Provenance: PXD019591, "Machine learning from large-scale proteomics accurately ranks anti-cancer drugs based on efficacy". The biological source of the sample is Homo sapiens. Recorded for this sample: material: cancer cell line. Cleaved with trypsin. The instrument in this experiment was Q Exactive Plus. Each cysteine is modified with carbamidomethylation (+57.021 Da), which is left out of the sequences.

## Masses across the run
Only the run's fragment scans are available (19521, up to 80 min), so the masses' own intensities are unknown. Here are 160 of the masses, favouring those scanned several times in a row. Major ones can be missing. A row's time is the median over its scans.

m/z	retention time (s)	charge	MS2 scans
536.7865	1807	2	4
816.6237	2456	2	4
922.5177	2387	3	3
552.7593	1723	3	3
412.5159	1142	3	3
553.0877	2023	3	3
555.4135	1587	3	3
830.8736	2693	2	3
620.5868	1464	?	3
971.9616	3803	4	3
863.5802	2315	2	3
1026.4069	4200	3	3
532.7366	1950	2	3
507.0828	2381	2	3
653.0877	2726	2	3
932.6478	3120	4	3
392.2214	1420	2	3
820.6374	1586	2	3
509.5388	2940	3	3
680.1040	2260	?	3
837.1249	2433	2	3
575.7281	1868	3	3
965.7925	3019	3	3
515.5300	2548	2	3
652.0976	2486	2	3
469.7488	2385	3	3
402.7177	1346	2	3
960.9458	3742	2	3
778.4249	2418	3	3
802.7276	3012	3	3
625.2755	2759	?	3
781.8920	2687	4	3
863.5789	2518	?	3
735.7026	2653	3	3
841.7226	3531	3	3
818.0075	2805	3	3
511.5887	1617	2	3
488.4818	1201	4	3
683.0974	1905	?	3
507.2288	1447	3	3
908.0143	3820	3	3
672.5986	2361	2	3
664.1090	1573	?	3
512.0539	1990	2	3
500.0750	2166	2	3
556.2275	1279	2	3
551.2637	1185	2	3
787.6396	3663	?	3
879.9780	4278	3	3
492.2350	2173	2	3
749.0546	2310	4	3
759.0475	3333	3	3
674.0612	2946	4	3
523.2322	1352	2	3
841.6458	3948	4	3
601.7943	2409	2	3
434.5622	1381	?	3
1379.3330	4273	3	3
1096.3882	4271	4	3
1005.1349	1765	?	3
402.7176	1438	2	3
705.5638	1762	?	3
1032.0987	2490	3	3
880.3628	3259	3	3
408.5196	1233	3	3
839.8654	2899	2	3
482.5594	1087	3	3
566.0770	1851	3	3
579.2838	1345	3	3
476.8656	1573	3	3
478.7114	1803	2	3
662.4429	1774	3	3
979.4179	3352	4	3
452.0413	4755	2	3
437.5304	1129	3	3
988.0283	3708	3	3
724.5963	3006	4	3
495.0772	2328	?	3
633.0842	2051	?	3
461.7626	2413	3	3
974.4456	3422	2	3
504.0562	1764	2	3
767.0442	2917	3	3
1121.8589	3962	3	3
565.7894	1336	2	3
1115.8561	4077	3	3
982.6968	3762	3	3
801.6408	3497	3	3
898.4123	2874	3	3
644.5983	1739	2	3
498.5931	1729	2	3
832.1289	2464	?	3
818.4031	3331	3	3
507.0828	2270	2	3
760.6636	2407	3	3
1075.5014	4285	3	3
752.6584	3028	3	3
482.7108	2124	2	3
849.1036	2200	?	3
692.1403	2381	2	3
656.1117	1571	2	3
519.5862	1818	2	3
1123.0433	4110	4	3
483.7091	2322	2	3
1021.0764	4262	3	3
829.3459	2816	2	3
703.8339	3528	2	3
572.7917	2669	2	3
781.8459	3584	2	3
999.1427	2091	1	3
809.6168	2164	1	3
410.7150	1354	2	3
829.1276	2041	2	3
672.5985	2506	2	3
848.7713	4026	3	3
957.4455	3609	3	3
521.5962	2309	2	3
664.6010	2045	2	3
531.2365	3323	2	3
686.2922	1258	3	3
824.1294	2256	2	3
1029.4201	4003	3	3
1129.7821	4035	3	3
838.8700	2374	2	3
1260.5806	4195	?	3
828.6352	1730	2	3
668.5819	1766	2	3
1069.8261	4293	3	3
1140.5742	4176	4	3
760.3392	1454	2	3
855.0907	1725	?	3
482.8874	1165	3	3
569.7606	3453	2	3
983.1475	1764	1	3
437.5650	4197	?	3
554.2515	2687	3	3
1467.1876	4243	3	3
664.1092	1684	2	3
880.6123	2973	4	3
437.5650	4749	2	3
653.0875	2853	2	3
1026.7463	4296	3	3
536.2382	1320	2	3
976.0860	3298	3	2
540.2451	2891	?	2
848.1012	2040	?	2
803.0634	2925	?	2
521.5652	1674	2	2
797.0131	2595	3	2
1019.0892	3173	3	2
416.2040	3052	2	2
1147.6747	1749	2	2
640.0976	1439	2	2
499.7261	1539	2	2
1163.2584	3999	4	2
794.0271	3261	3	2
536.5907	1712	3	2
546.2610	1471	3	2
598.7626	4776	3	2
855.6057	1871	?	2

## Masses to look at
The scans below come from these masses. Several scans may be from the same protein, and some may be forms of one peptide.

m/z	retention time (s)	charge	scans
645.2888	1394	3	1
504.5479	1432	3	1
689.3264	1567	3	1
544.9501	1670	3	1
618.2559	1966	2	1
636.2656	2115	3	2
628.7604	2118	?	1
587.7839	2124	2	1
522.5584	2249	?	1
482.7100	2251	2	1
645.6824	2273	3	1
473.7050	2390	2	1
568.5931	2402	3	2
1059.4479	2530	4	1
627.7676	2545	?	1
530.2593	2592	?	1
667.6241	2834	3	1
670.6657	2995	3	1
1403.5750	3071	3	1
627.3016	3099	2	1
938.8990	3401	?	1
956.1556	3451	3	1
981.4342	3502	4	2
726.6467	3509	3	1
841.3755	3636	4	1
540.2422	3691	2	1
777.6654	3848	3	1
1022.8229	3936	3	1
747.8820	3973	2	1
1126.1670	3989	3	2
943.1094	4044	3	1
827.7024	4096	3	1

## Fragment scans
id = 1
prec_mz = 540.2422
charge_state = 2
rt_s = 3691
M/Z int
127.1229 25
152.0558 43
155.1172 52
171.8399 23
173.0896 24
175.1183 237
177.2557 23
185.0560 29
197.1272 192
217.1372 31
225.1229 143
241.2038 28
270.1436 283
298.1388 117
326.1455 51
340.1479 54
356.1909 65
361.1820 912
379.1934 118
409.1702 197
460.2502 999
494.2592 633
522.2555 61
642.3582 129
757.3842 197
Peak assignments:
  175.1183 y1 +R
  361.1820 y3 +GE
  460.2502 y4 +V
  225.1229 b2 +(-17.03)-QL
  340.1479 b3 +D
  642.3582 y6-H3PO4
  757.3842 y7-H3PO4
  379.1934 y7-H3PO4 2+
  409.1702 b4-H3PO4
  522.2555 b5-H3PO4
  197.1272 a2
Sequences that fit:
1. (-17.03)-QLDS(+79.97)IVGER	confident

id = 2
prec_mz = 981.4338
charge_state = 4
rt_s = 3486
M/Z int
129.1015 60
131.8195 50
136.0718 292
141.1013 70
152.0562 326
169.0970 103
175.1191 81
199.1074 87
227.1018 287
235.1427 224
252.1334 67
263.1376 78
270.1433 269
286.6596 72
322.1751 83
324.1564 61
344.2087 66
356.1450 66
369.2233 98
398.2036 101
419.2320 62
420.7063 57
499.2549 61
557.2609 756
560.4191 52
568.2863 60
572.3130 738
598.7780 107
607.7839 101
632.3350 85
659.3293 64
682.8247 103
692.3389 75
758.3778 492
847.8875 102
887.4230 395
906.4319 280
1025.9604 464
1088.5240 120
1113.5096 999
Peak assignments:
  175.1191 y1 +R
  572.3130 y5
  286.6596 y5 2+
  758.3778 y7 +GE
  887.4230 y8 +E
  557.2609 y10 2+ +PE
  263.1376 b2 +YV
  1113.5096 b10
  598.7780 y11-H3PO4 2+
  682.8247 y13-H3PO4 2+
  235.1427 a2
  141.1013 int. PA-CO
  169.0970 int. PA
  199.1074 int. EP-CO
  227.1018 int. EP
  252.1334 int. PAT-H2O
  270.1433 int. PAT
  324.1564 int. EPP
  356.1450 int. PEE
  398.2036 int. PATQ
Sequences that fit:
1. YVEPPEMIGPMRPEQFSDEVEPAT(+79.97)PEEGEPATQR	likely
2. YVEPPEMIGPMRPEQFS(+79.97)DEVEPATPEEGEPATQR	unlikely

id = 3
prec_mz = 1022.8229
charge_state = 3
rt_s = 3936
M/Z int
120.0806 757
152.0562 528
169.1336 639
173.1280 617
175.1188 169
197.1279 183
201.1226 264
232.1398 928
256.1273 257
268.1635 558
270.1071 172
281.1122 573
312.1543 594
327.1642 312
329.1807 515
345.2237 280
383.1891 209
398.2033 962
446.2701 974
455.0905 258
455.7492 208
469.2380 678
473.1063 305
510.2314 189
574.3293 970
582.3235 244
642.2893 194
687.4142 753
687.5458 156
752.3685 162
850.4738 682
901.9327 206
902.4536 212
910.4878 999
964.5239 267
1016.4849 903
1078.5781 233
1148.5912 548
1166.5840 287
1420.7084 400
Peak assignments:
  175.1188 y1 +R
  232.1398 y2 +G
  345.2237 y3 +L
  446.2701 y4 +T
  574.3293 y5 +Q
  687.4142 y6 +I
  850.4738 y7 +Y
  964.5239 y8 +N
  201.1226 b2 +TV
  329.1807 b3 +Q
  1166.5840 b12
  1420.7084 y13-H3PO4
  312.1543 b3-NH3
  173.1280 a2
  169.1336 int. PV-CO
  197.1279 int. PV
  268.1635 int. PVA
  270.1071 int. GPD
  383.1891 int. PDGL
Sequences that fit:
1. TVQPVAMGPDGLPVDASS(+79.97)VSNNYIQTLGR	possible
2. TVQPVAMGPDGLPVDASSVS(+79.97)NNYIQTLGR	unlikely
3. TVQPVAMGPDGLPVDAS(+79.97)SVSNNYIQTLGR	unlikely

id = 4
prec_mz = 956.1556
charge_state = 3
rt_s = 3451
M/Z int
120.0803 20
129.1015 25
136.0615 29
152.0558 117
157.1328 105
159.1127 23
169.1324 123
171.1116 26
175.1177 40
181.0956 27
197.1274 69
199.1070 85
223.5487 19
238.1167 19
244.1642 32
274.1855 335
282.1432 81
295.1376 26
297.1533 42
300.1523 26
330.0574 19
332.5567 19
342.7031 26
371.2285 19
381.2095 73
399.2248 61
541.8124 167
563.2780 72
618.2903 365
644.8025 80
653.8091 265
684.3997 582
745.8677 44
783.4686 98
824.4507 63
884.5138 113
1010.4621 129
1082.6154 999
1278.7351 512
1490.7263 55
Peak assignments:
  175.1177 y1 +R
  274.1855 y2 +V
  684.3997 y6
  342.7031 y6 2+
  783.4686 y7 +V
  884.5138 y8 +T
  1082.6154 y10 +PT
  541.8124 y10 2+
  1278.7351 y12 +PV
  1490.7263 b15-H3PO4
  745.8677 b15-H3PO4 2+
  157.1328 a2
  169.1324 int. PV-CO
  171.1116 int. PT-CO
  181.0956 int. PT-H2O
  197.1274 int. PV
  199.1070 int. PT
  282.1432 int. PTT-H2O
  297.1533 int. PQA
  300.1523 int. PTT
  120.0803 imm. F
Sequences that fit:
1. AIPTVNHSGTFS(+79.97)PQAPVPTTVPVVDVR	likely

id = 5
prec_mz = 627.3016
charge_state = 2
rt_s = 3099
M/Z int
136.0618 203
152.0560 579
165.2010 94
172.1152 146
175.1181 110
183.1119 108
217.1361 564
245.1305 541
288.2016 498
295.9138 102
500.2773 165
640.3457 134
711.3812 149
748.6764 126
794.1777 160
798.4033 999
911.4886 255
Peak assignments:
  175.1181 y1 +R
  288.2016 y2 +I
  500.2773 y4 +PD
  245.1305 b2 +ML
  640.3457 y6-H3PO4
  711.3812 y7-H3PO4
  798.4033 y8-H3PO4
  911.4886 y9-H3PO4
  217.1361 a2
Sequences that fit:
1. MLISAAS(+79.97)PDIR	confident

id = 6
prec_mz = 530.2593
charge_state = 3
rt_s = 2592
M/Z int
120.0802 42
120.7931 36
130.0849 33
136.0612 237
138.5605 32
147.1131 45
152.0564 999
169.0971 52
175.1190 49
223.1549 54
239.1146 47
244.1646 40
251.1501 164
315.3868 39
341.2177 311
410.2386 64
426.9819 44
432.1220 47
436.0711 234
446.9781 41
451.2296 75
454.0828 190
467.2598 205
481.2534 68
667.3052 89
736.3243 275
Peak assignments:
  147.1131 y1 +K
  244.1646 y2 +P
  341.2177 y3 +P
  251.1501 b2 +HL
  451.2296 b4 +AE
  667.3052 b6 +SE
  130.0849 y1-NH3
  410.2386 y4-H3PO4
  736.3243 b7-H2O
  223.1549 a2
Sequences that fit:
1. HLAESESLLTS(+79.97)PPK	probable

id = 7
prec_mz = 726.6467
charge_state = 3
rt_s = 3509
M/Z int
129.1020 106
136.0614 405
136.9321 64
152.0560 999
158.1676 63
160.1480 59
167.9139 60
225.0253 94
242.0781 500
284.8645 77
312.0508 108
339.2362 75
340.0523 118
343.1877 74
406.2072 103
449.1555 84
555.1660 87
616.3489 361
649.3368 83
Peak assignments:
  406.2072 y3 +MQK
  616.3489 y5 +PL
  225.0253 b2 +S(+79.97)G
  340.0523 b3 +D
  129.1020 y1-H2O
  242.0781 b3-H3PO4
  339.2362 int. PLK
Sequences that fit:
1. S(+79.97)GDLGDMEPLKGTT(+79.97)PLMQK	possible
2. S(+79.97)GDLGDMEPLKGT(+79.97)TPLMQK	unlikely

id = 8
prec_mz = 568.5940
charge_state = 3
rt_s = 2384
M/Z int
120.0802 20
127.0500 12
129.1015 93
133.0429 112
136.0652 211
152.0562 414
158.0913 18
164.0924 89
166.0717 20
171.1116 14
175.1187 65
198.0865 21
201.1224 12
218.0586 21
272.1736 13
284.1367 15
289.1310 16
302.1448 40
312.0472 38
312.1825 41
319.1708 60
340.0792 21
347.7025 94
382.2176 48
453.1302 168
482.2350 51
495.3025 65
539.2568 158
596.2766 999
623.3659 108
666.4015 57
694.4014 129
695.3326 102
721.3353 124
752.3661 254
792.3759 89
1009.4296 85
Peak assignments:
  175.1187 y1 +R
  319.1708 y3 +GS
  482.2350 y4 +Y
  539.2568 y5 +G
  596.2766 y6 +G
  752.3661 y8 +GV
  721.3353 b7
  792.3759 b8 +A
  1009.4296 b10 +CG
  158.0913 y1-NH3
  302.1448 y3-NH3
  382.2176 b4-H3PO4
  495.3025 b5-H3PO4
  623.3659 b7-H3PO4
  312.1825 b7-H3PO4 2+
  694.4014 b8-H3PO4
  347.7025 b8-H3PO4 2+
  218.0586 int. CG
  133.0429 imm. C(cam)
Sequences that fit:
1. GRVS(+79.97)LAGACGVGGYGSR	confident

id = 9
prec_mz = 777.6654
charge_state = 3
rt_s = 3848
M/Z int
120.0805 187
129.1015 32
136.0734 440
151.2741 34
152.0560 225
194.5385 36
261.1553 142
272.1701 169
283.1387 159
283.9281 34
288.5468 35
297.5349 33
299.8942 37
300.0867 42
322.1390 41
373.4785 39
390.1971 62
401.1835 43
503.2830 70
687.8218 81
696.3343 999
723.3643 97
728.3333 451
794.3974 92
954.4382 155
Peak assignments:
  261.1553 y3 +GGK
  390.1971 y4 +E
  503.2830 y5 +L
  723.3643 y7 +GY
  794.3974 y8 +A
  954.4382 y9 +C
  322.1390 b3 +SAY
  129.1015 y1-H2O
  401.1835 b4-H2O
  283.1387 int. PGQ
  120.0805 imm. F
  136.0734 imm. Y
Sequences that fit:
1. SAYPGQITS(+79.97)NMFCAGYLEGGK	possible
2. SAYPGQIT(+79.97)SNMFCAGYLEGGK	unlikely
3. S(+79.97)AYPGQITSNMFCAGYLEGGK	unlikely

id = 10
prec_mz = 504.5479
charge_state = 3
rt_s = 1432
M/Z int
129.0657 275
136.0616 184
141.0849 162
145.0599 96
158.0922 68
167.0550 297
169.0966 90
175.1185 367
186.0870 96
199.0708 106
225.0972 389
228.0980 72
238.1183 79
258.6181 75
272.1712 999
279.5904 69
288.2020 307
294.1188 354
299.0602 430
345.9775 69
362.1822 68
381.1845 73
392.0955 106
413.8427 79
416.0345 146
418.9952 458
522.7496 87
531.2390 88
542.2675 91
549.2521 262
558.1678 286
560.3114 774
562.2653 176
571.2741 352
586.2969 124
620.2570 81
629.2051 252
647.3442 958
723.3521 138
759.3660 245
Peak assignments:
  175.1185 y1 +R
  272.1712 y2 +P
  620.2570 y11 2+
  129.0657 b2 +AG
  186.0870 b3 +G
  586.2969 y6-H3PO4
  723.3521 y7-H3PO4
  362.1822 y7-H3PO4 2+
  522.7496 y10-H3PO4 2+
  571.2741 y11-H3PO4 2+
  158.0922 a3
Sequences that fit:
1. AGGSPASYHGSTS(+79.97)PR	possible
2. AGGSPASYHGS(+79.97)TSPR	unlikely
3. AGGSPASYHGST(+79.97)SPR	unlikely

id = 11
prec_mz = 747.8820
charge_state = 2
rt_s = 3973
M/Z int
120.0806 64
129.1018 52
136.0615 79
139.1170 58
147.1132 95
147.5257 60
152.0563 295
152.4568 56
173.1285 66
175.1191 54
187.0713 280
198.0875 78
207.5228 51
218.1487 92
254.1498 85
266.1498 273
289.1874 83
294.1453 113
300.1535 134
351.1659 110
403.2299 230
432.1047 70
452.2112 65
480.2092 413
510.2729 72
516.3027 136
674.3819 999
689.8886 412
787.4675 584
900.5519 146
Peak assignments:
  147.1132 y1 +K
  218.1487 y2 +A
  289.1874 y3 +A
  403.2299 y4 +N
  674.3819 y7 +GTL
  787.4675 y8 +I
  900.5519 y9 +L
  129.1018 y1-H2O
  198.0875 b2-H3PO4
  187.0713 int. GE
  300.1535 int. LGE
Sequences that fit:
1. QS(+79.97)LGELIGTLNAAK	confident

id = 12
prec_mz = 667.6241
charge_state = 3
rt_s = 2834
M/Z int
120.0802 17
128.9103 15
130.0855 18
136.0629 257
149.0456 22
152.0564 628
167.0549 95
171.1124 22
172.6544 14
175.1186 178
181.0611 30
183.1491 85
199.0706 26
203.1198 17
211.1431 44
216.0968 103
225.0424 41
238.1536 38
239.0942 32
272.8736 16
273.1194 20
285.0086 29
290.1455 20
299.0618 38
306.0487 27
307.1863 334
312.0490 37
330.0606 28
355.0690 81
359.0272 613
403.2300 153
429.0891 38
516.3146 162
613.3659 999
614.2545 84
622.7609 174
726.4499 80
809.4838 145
Peak assignments:
  175.1186 y1 +R
  290.1455 y2 +D
  403.2300 y3 +I
  516.3146 y4 +L
  613.3659 y5 +P
  307.1863 y5 2+
  726.4499 y6 +L
  216.0968 b2 +SQ
  614.2545 b6
  273.1194 y2-NH3
  809.4838 y7-H3PO4
  199.0706 b2-NH3
  183.1491 int. LP-CO
  211.1431 int. LP
Sequences that fit:
1. SQSSHSYDDST(+79.97)LPLIDR	possible
2. SQSSHSYDDS(+79.97)TLPLIDR	unlikely
3. SQSSHSY(+79.97)DDSTLPLIDR	unlikely

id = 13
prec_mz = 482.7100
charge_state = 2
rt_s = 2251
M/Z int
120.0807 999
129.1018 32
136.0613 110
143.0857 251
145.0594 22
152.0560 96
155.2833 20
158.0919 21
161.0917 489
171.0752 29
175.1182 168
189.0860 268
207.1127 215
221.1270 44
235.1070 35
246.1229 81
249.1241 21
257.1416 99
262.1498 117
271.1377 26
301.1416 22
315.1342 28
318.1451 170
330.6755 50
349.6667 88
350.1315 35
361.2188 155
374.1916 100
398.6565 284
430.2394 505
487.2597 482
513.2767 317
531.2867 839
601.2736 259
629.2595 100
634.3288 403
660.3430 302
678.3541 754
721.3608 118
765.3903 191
Peak assignments:
  175.1182 y1 +R
  262.1498 y2 +S
  361.2188 y3 +V
  629.2595 y5 +TS(+79.97)
  315.1342 y5 2+
  189.0860 b2 +TS
  158.0919 y1-NH3
  430.2394 y4-H3PO4
  531.2867 y5-H3PO4
  678.3541 y6-H3PO4
  765.3903 y7-H3PO4
  171.0752 b2-H2O
  318.1451 b3-H2O
  161.0917 a2
  207.1127 int. SF-CO
  221.1270 int. FT-CO
  235.1070 int. SF
  249.1241 int. FT
  120.0807 imm. F
Sequences that fit:
1. TSFTS(+79.97)VSR	probable

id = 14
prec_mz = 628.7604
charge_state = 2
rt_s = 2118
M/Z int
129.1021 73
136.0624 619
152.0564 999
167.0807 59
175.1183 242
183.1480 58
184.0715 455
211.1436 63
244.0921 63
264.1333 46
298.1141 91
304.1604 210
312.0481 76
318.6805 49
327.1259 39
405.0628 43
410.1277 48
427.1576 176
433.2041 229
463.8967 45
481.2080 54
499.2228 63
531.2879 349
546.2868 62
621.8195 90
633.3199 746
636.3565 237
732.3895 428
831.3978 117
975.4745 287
Peak assignments:
  175.1183 y1 +R
  304.1604 y2 +E
  433.2041 y3 +E
  546.2868 y4 +I
  633.3199 y5 +S
  732.3895 y6 +V
  975.4745 y8 +NE
  184.0715 b3-H3PO4
  298.1141 b4-H3PO4
  427.1576 b5-H3PO4
  244.0921 int. NE
Sequences that fit:
1. S(+79.97)GGNEVSIEER	confident

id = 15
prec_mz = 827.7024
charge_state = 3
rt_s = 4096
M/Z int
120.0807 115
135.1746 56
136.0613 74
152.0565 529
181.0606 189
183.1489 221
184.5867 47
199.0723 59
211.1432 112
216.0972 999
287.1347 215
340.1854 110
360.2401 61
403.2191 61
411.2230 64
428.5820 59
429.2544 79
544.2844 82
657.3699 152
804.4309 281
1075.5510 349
Peak assignments:
  360.2401 y3 +GRK
  216.0972 b2 +SQ
  287.1347 b3 +A
  429.2544 y4-H3PO4
  544.2844 y5-H3PO4
  657.3699 y6-H3PO4
  804.4309 y7-H3PO4
  1075.5510 y10-H3PO4
  199.0723 b2-NH3
  183.1489 int. PL-CO
  211.1432 int. PL
  340.1854 int. PLE
  411.2230 int. APLE
  120.0807 imm. F
Sequences that fit:
1. SQAPLES(+79.97)SLDSLGDVFLDS(+79.97)GRK	unlikely
2. SQAPLESS(+79.97)LDSLGDVFLDS(+79.97)GRK	unlikely
3. SQAPLESSLDS(+79.97)LGDVFLDS(+79.97)GRK	unlikely

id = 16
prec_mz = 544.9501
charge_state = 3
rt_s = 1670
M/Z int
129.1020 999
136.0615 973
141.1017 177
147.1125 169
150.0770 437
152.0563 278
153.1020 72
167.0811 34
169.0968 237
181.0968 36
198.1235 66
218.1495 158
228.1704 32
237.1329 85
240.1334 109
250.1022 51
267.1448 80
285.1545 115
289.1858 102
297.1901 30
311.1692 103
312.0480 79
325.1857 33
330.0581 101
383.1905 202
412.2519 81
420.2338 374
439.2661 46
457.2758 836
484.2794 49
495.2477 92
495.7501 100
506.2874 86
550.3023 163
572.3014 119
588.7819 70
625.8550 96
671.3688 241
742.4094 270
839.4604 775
Peak assignments:
  147.1125 y1 +K
  218.1495 y2 +A
  289.1858 y3 +A
  457.2758 y5 +PA
  572.3014 y6 +D
  671.3688 y7 +V
  742.4094 y8 +A
  839.4604 y9 +P
  420.2338 y9 2+
  484.2794 y10 2+ +K
  625.8550 y13 2+ +PSV
  588.7819 b11 2+
  129.1020 y1-H2O
  198.1235 b2-H2O
  285.1545 b3-H3PO4
  141.1017 int. PA-CO
  169.0968 int. PA
  228.1704 int. VK
  240.1334 int. PAA
  297.1901 int. KPA
  311.1692 int. PAAA
  383.1905 int. PAVD
  412.2519 int. PSVK
Sequences that fit:
1. KSS(+79.97)PSVKPAVDPAAAK	possible
2. KS(+79.97)SPSVKPAVDPAAAK	possible

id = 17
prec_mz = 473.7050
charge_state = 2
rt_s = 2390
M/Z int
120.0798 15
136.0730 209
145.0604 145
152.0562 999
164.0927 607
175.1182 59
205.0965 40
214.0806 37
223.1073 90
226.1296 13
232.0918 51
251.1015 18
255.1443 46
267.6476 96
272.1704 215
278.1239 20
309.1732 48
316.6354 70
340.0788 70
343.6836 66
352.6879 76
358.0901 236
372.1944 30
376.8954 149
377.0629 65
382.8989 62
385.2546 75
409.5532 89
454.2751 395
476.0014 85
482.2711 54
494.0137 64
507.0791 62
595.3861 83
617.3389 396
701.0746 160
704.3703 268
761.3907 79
Peak assignments:
  175.1182 y1 +R
  272.1704 y2 +P
  385.2546 y3 +L
  145.0604 b2 +SG
  232.0918 b3 +S
  255.1443 y2-NH3
  454.2751 y4-H3PO4
  617.3389 y5-H3PO4
  309.1732 y5-H3PO4 2+
  704.3703 y6-H3PO4
  352.6879 y6-H3PO4 2+
  761.3907 y7-H3PO4
  214.0806 b3-H2O
  136.0730 imm. Y
Sequences that fit:
1. SGSYS(+79.97)LPR	confident

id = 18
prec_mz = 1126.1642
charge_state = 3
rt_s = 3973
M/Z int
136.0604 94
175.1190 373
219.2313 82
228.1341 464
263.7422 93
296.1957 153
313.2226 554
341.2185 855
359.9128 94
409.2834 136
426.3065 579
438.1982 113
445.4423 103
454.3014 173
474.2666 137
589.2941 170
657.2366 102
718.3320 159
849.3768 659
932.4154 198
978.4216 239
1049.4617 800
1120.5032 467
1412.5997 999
Peak assignments:
  175.1190 y1 +R
  474.2666 y4 +EAV
  589.2941 y5 +D
  718.3320 y6 +E
  849.3768 y7 +M
  978.4216 y8 +E
  1049.4617 y9 +A
  1120.5032 y10 +A
  228.1341 b3 +LGG
  341.2185 b4 +L
  454.3014 b5 +L
  313.2226 a4
  426.3065 a5
  438.1982 int. PPGGE
Sequences that fit:
1. LGGLLPPGGEGGPEATVVS(+79.97)DEDEAAEMEDEAVR	likely
2. LGGLLPPGGEGGPEAT(+79.97)VVSDEDEAAEMEDEAVR	unlikely

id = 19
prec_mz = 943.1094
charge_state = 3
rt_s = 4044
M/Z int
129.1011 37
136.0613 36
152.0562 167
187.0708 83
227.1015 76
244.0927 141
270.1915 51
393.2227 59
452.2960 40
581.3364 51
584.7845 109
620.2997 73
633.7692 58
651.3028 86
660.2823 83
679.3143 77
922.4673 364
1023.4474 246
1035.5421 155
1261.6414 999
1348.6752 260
Peak assignments:
  393.2227 y3 +AFR
  651.3028 y5 +EE
  922.4673 y8 +SAL
  1035.5421 y9 +L
  1261.6414 y11 +PE
  1348.6752 y12 +S
  270.1915 b2 +RL
  679.3143 b5 +S(+79.97)LE
  1023.4474 b9
  633.7692 b12 2+ +GEG
  452.2960 b4-H3PO4
  581.3364 b5-H3PO4
  584.7845 b12-H3PO4 2+
  620.2997 b13-H3PO4 2+
  660.2823 b13-H2O 2+
  187.0708 int. EG
  227.1015 int. PE
  244.0927 int. GEG
Sequences that fit:
1. RLS(+79.97)LESEGAGEGAAASPELSALEEAFR	probable

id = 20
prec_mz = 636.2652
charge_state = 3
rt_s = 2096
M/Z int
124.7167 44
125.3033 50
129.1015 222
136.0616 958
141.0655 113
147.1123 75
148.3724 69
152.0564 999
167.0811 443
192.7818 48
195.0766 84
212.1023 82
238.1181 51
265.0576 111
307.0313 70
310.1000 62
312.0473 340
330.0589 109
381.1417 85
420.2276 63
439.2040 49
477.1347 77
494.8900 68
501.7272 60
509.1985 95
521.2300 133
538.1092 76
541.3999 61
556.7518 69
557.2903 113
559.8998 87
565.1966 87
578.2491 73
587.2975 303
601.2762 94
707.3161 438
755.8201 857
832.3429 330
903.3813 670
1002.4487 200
Peak assignments: none made
Sequences that fit: none found

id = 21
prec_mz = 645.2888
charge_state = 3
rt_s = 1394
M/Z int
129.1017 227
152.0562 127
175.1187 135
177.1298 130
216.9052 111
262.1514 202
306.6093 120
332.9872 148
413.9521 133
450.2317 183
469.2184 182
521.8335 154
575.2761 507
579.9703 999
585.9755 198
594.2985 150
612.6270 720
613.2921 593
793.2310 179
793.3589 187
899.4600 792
Peak assignments:
  175.1187 y1 +R
  262.1514 y2 +S
  575.2761 y5 +PSE
  899.4600 y8 +PNL
  450.2317 y8 2+
  306.6093 b5 2+
  469.2184 b8-H3PO4 2+
  612.6270 p-H3PO4 3+
Sequences that fit:
1. S(+79.97)RSNSKS(+79.97)KPNLPSESR	unlikely
2. S(+79.97)RSNS(+79.97)KSKPNLPSESR	unlikely
3. SRSNS(+79.97)KS(+79.97)KPNLPSESR	unlikely
4. S(+79.97)RS(+79.97)NSKSKPNLPSESR	unlikely

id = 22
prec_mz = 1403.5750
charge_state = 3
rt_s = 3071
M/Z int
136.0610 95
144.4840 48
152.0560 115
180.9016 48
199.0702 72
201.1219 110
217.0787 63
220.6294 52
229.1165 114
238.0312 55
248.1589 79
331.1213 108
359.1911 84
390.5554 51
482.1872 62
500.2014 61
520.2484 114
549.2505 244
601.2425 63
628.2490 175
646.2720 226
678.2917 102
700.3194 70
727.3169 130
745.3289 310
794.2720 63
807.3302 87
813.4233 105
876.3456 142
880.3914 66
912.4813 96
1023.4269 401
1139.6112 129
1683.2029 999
Peak assignments:
  248.1589 y2 +TK
  549.2505 y5 +GDE
  678.2917 y6 +E
  807.3302 y7 +E
  229.1165 b2 +VE
  646.2720 b6
  745.3289 b7 +V
  359.1911 y3-H2O
  876.3456 y8-H3PO4
  1023.4269 y9-H3PO4
  628.2490 b6-H2O
  727.3169 b7-H2O
  201.1219 a2
  199.0702 int. ES-H2O
  217.0787 int. ES
  331.1213 int. SEN
  520.2484 int. PSPTH
Sequences that fit:
1. VESSENVPSPTHPPVVINAADDDEDDDDQFS(+79.97)EEGDETK	possible

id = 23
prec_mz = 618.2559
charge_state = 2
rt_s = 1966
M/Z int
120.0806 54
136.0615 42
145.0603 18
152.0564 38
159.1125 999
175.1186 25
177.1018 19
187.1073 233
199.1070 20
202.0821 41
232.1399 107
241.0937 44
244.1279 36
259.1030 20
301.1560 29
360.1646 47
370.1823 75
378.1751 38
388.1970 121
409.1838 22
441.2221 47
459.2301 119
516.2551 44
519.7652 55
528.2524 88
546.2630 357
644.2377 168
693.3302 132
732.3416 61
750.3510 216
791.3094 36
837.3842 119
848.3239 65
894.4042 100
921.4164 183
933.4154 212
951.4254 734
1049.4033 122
Peak assignments:
  175.1186 y1 +R
  644.2377 y6
  145.0603 b2 +GS
  202.0821 b3 +G
  693.3302 b8
  750.3510 b9 +G
  894.4042 b11 +GS
  388.1970 y4-H3PO4
  546.2630 y6-H3PO4
  732.3416 b9-H2O
Sequences that fit:
1. GSGYGGLTGGSS(+79.97)R	possible
2. GSGYGGLTGGS(+79.97)SR	possible

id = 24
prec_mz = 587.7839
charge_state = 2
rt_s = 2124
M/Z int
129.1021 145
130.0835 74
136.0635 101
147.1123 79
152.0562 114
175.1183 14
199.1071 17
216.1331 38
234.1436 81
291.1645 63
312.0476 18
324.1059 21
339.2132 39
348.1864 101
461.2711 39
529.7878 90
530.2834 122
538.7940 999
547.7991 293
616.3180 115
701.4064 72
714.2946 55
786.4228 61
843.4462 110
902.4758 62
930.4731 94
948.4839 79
Peak assignments:
  147.1123 y1 +K
  234.1436 y2 +S
  291.1645 y3 +G
  348.1864 y4 +G
  461.2711 y5 +L
  324.1059 b2 +RS(+79.97)
  714.2946 b5 +LYN
  129.1021 y1-H2O
  216.1331 y2-H2O
  339.2132 b3-H3PO4
  616.3180 b5-H3PO4
  786.4228 b7-H3PO4
  843.4462 b8-H3PO4
  930.4731 b9-H3PO4
  538.7940 p-H3PO4 2+
Sequences that fit:
1. RS(+79.97)LYNLGGSK	confident

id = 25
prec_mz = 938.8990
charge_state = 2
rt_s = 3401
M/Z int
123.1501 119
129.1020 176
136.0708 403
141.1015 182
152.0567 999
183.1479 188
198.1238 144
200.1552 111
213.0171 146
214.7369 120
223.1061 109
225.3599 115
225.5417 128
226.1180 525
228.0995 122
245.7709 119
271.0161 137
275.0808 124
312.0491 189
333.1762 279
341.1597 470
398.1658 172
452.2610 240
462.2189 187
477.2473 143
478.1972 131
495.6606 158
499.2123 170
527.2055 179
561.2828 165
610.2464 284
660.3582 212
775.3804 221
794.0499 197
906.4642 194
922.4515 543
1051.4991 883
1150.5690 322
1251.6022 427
Peak assignments:
  333.1762 y3 +GEK
  462.2189 y4 +E
  561.2828 y5 +V
  660.3582 y6 +V
  775.3804 y7 +D
  922.4515 y8 +F
  1051.4991 y9 +E
  1150.5690 y10 +V
  1251.6022 y11 +T
  129.1020 y1-H2O
  226.1180 b3-H3PO4
  398.1658 b5-H3PO4
  527.2055 b6-H3PO4
Sequences that fit:
1. S(+79.97)VGDGETVEFDVVEGEK as its M+1 isotope	probable

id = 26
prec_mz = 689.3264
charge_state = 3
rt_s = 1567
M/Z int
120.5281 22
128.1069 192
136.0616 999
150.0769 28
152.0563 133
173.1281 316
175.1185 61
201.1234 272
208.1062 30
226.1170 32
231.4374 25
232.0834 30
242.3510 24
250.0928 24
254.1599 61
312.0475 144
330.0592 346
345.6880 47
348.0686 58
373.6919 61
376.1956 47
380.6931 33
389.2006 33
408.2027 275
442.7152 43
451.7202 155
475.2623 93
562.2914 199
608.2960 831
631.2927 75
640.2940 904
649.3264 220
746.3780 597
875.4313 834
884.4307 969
Peak assignments:
  175.1185 y1 +R
  376.1956 y3 +NS
  475.2623 y4 +V
  562.2914 y5 +S
  649.3264 y6 +S
  746.3780 y7 +P
  373.6919 y7 2+
  201.1234 b2 +VT
  408.2027 y8-H3PO4 2+
  451.7202 y9-H3PO4 2+
  884.4307 y17-H3PO4 2+
  173.1281 a2
Sequences that fit:
1. VTPRPQQTSASS(+79.97)PSSVNSR	probable
2. VTPRPQQTSAS(+79.97)SPSSVNSR	unlikely

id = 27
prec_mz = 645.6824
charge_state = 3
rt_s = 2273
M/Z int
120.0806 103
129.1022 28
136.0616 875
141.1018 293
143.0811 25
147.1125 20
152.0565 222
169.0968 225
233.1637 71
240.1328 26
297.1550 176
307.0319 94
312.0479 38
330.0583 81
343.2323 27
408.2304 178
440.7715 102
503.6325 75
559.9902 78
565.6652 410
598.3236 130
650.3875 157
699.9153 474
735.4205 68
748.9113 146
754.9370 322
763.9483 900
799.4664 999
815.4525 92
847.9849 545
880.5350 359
Peak assignments:
  147.1125 y1 +K
  343.2323 y3 +PV
  880.5350 y8
  440.7715 y8 2+
  748.9113 y13 2+
  598.3236 y16 3+ +PAQ
  143.0811 b2 +AA
  240.1328 b3 +P
  129.1022 y1-H2O
  650.3875 y12-H3PO4 2+
  699.9153 y13-H3PO4 2+
  763.9483 y14-H3PO4 2+
  799.4664 y15-H3PO4 2+
  847.9849 y16-H3PO4 2+
  141.1018 int. AP-CO
  169.0968 int. AP
  297.1550 int. PAQ
Sequences that fit:
1. AAPAQVRPPS(+79.97)PGNIRPVK	probable

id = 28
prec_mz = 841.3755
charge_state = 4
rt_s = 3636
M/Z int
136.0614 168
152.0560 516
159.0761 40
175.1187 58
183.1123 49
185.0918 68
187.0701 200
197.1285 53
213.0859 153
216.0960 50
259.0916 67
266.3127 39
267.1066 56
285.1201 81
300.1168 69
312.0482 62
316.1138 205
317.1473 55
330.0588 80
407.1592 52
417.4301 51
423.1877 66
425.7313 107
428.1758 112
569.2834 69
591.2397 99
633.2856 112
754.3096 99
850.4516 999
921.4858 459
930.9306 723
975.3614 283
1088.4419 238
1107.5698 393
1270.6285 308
Peak assignments:
  175.1187 y1 +R
  569.2834 y4 +QHE
  850.4516 y7 +PLA
  425.7313 y7 2+
  921.4858 y8 +A
  1107.5698 y9 +W
  1270.6285 y10 +Y
  930.9306 y15 2+
  975.3614 b7
  1088.4419 b8 +I
  159.0761 int. GE-CO
  185.0918 int. PS
  187.0701 int. GE
  197.1285 int. VP
  259.0916 int. EE
  267.1066 int. HE
  300.1168 int. PSD
  316.1138 int. GEE
  428.1758 int. PSDQ
  591.2397 int. PSDQY
Sequences that fit:
1. LRSY(+79.97)EDMIGEEVPSDQYYWAPLAQHER	likely
2. LRS(+79.97)YEDMIGEEVPSDQYYWAPLAQHER	unlikely

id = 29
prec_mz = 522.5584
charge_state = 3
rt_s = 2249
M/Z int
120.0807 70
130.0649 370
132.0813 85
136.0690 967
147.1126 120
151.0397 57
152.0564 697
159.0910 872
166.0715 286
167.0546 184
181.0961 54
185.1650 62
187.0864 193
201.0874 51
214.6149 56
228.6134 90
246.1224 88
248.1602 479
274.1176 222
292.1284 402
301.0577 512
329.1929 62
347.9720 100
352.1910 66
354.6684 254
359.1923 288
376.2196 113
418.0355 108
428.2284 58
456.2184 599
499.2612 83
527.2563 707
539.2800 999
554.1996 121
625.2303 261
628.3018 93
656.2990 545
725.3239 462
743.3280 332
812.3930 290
Peak assignments:
  147.1126 y1 +K
  248.1602 y2 +T
  376.2196 y3 +Q
  539.2800 y4 +Y
  812.3930 y6 +SW
  554.1996 b4
  625.2303 b5 +A
  359.1923 y3-NH3
  354.6684 y5-NH3 2+
  456.2184 b4-H3PO4
  228.6134 b4-H3PO4 2+
  527.2563 b5-H3PO4
  656.2990 b6-H3PO4
  743.3280 b7-H3PO4
  201.0874 int. EA
  246.1224 int. SW-CO
  274.1176 int. SW
  292.1284 int. YQ
  159.0910 imm. W
Sequences that fit:
1. S(+79.97)RTEAESWYQTK	likely
2. SRT(+79.97)EAESWYQTK	unlikely

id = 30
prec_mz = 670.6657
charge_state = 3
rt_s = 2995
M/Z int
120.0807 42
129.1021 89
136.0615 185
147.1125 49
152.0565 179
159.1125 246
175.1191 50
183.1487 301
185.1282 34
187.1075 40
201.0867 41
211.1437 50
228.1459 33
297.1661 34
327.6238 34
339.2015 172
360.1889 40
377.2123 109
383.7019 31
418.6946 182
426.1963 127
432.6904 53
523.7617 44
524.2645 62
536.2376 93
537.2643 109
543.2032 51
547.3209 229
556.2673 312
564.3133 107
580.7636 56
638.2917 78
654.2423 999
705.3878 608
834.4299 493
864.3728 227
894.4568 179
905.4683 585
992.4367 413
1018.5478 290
Peak assignments:
  175.1191 y1 +R
  377.2123 y3 +TT
  547.3209 y5 +GI
  705.3878 y7 +GT
  834.4299 y8 +E
  905.4683 y9 +A
  1018.5478 y10 +I
  228.1459 b2 +RA
  654.2423 b5 +S(+79.97)MQ
  327.6238 b5 2+
  864.3728 b7 +PI
  432.6904 b7 2+
  992.4367 b8 +Q
  360.1889 y3-NH3
  297.1661 b3-H3PO4
  556.2673 b5-H3PO4
  383.7019 b7-H3PO4 2+
  894.4568 b8-H3PO4
  183.1487 int. PI-CO
  185.1282 int. IA
  201.0867 int. AE
  211.1437 int. PI
  339.2015 int. QPI
Sequences that fit:
1. RAS(+79.97)MQPIQIAEGTGITTR	confident

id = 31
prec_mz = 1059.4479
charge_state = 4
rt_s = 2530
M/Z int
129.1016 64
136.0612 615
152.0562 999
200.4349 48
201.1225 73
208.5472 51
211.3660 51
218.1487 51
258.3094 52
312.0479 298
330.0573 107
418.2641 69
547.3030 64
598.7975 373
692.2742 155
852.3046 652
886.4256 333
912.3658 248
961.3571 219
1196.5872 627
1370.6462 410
Peak assignments:
  218.1487 y2 +AK
  418.2641 y4 +SI
  547.3030 y5 +E
  886.4256 y8 +SHD
  1196.5872 y11 +PNV
  598.7975 y11 2+
  1370.6462 y13 +SS
  961.3571 b17 2+
  129.1016 y1-H2O
  201.1225 y2-NH3
  852.3046 b8-H3PO4
  692.2742 b12-H3PO4 2+
  912.3658 b17-H3PO4 2+
Sequences that fit:
1. NTADHDES(+79.97)PPRT(+79.97)PTGNAPSSESDIDISSPNVSHDESIAK	unlikely
2. NT(+79.97)ADHDESPPRT(+79.97)PTGNAPSSESDIDISSPNVSHDESIAK	unlikely
3. NTADHDES(+79.97)PPRTPT(+79.97)GNAPSSESDIDISSPNVSHDESIAK	unlikely

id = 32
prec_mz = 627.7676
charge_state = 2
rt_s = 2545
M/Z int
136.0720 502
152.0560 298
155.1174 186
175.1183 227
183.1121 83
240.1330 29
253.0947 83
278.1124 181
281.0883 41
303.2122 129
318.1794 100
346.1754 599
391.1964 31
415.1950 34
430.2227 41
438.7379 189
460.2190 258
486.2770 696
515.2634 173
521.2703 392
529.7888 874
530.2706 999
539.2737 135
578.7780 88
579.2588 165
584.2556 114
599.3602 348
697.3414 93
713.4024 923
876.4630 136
Peak assignments:
  175.1183 y1 +R
  303.2122 y2 +K
  584.2556 y5 +GGS(+79.97)
  697.3414 y6 +L
  281.0883 b2 +S(+79.97)L
  486.2770 y5-H3PO4
  599.3602 y6-H3PO4
  713.4024 y7-H3PO4
  876.4630 y8-H3PO4
  438.7379 y8-H3PO4 2+
  183.1121 b2-H3PO4
  346.1754 b3-H3PO4
  460.2190 b4-H3PO4
  253.0947 a2
  578.7780 p-H3PO4 2+
  278.1124 int. YN
  391.1964 int. LYN
Sequences that fit:
1. S(+79.97)LYNLGGS(+79.97)KR	confident

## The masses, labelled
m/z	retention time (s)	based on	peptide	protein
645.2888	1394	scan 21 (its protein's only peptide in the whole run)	S(+79.97)RSNSKS(+79.97)KPNLPSESR (only a guess)	SRSF4, if the peptide is right (rests on one peptide)
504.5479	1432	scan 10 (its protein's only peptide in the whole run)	AGGSPASYHGSTS(+79.97)PR (site uncertain)	EPN2 (or a close relative) (rests on one peptide)
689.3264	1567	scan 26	VTPRPQQTSASS(+79.97)PSSVNSR (site uncertain)	MTUS1
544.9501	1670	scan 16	KSS(+79.97)PSVKPAVDPAAAK (site uncertain)	CIAPIN1
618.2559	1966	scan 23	GSGYGGLTGGSS(+79.97)R (site uncertain)	CLASP1
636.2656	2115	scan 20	unknown	-
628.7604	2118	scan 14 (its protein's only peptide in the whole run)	S(+79.97)GGNEVSIEER	WDR43 (rests on one peptide)
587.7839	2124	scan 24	RS(+79.97)LYNLGGSK	KRT5 (or a close relative), a contaminant
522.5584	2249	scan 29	S(+79.97)RTEAESWYQTK (site uncertain)	KRT5 (or a close relative), a contaminant
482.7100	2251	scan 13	TSFTS(+79.97)VSR	KRT5 (or a close relative), a contaminant
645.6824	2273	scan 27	AAPAQVRPPS(+79.97)PGNIRPVK	MAP7
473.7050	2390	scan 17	SGSYS(+79.97)LPR	SARG
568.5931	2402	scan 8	GRVS(+79.97)LAGACGVGGYGSR	KRT5 (or a close relative), a contaminant
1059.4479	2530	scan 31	NTADHDES(+79.97)PPRT(+79.97)PTGNAPSSESDIDISSPNVSHDESIAK (only a guess)	KAT7, if the peptide is right
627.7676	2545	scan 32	S(+79.97)LYNLGGS(+79.97)KR	KRT5 (or a close relative), a contaminant
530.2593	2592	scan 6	HLAESESLLTS(+79.97)PPK	TRIP12
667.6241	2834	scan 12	SQSSHSYDDST(+79.97)LPLIDR (site uncertain)	CTNND1
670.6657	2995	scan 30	RAS(+79.97)MQPIQIAEGTGITTR	NUMA1
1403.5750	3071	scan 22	VESSENVPSPTHPPVVINAADDDEDDDDQFS(+79.97)EEGDETK (uncertain)	ZC3H11A, if the peptide is right
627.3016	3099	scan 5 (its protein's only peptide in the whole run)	MLISAAS(+79.97)PDIR	E2F7 (rests on one peptide)
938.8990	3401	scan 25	S(+79.97)VGDGETVEFDVVEGEK as its M+1 isotope	YBX1 (or a close relative)
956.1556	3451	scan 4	AIPTVNHSGTFS(+79.97)PQAPVPTTVPVVDVR (uncertain)	PKN2, if the peptide is right
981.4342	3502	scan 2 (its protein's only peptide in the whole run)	YVEPPEMIGPMRPEQFSDEVEPAT(+79.97)PEEGEPATQR (site uncertain)	GAGE13 (or a close relative) (rests on one peptide)
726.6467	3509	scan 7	S(+79.97)GDLGDMEPLKGTT(+79.97)PLMQK (only a guess)	a variant or close relative of CTNND1, if the peptide is right
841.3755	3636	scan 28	LRSY(+79.97)EDMIGEEVPSDQYYWAPLAQHER (site uncertain)	CTNND1
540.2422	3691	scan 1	(-17.03)-QLDS(+79.97)IVGER	KRT5 (or a close relative), a contaminant
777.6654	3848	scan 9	SAYPGQITS(+79.97)NMFCAGYLEGGK (site uncertain)	PRSS1 of Bos taurus, a contaminant
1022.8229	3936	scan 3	TVQPVAMGPDGLPVDASS(+79.97)VSNNYIQTLGR (site uncertain)	CTNND1
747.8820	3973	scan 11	QS(+79.97)LGELIGTLNAAK	TPI1
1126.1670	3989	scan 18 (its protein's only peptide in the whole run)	LGGLLPPGGEGGPEATVVS(+79.97)DEDEAAEMEDEAVR (site uncertain)	PLCD1 (rests on one peptide)
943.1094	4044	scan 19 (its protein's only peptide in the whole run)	RLS(+79.97)LESEGAGEGAAASPELSALEEAFR	TPPP (rests on one peptide)
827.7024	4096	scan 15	SQAPLES(+79.97)SLDSLGDVFLDS(+79.97)GRK (site uncertain)	NUMA1

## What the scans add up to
- Scans 1, 8, 13, 24, 29 and 32: 6 peptides of Keratin, type II cytoskeletal 5 (KRT5, P13647), a common contaminant. These scans cover residues 30-37, 47-73, 229-237 and 353-364 of its 590 residues. 1 of the peptides could also come from a close relative.
- Scans 3, 12 and 28: 3 peptides of Catenin delta-1 (CTNND1, O60716). These scans cover residues 152-180, 318-344 and 859-875 of its 968 residues. Scan 7 may belong here too.
- Scans 15 and 30: 2 peptides of Nuclear mitotic apparatus protein 1 (NUMA1, Q14980). These scans cover residues 1782-1803 and 1967-1984 of its 2115 residues.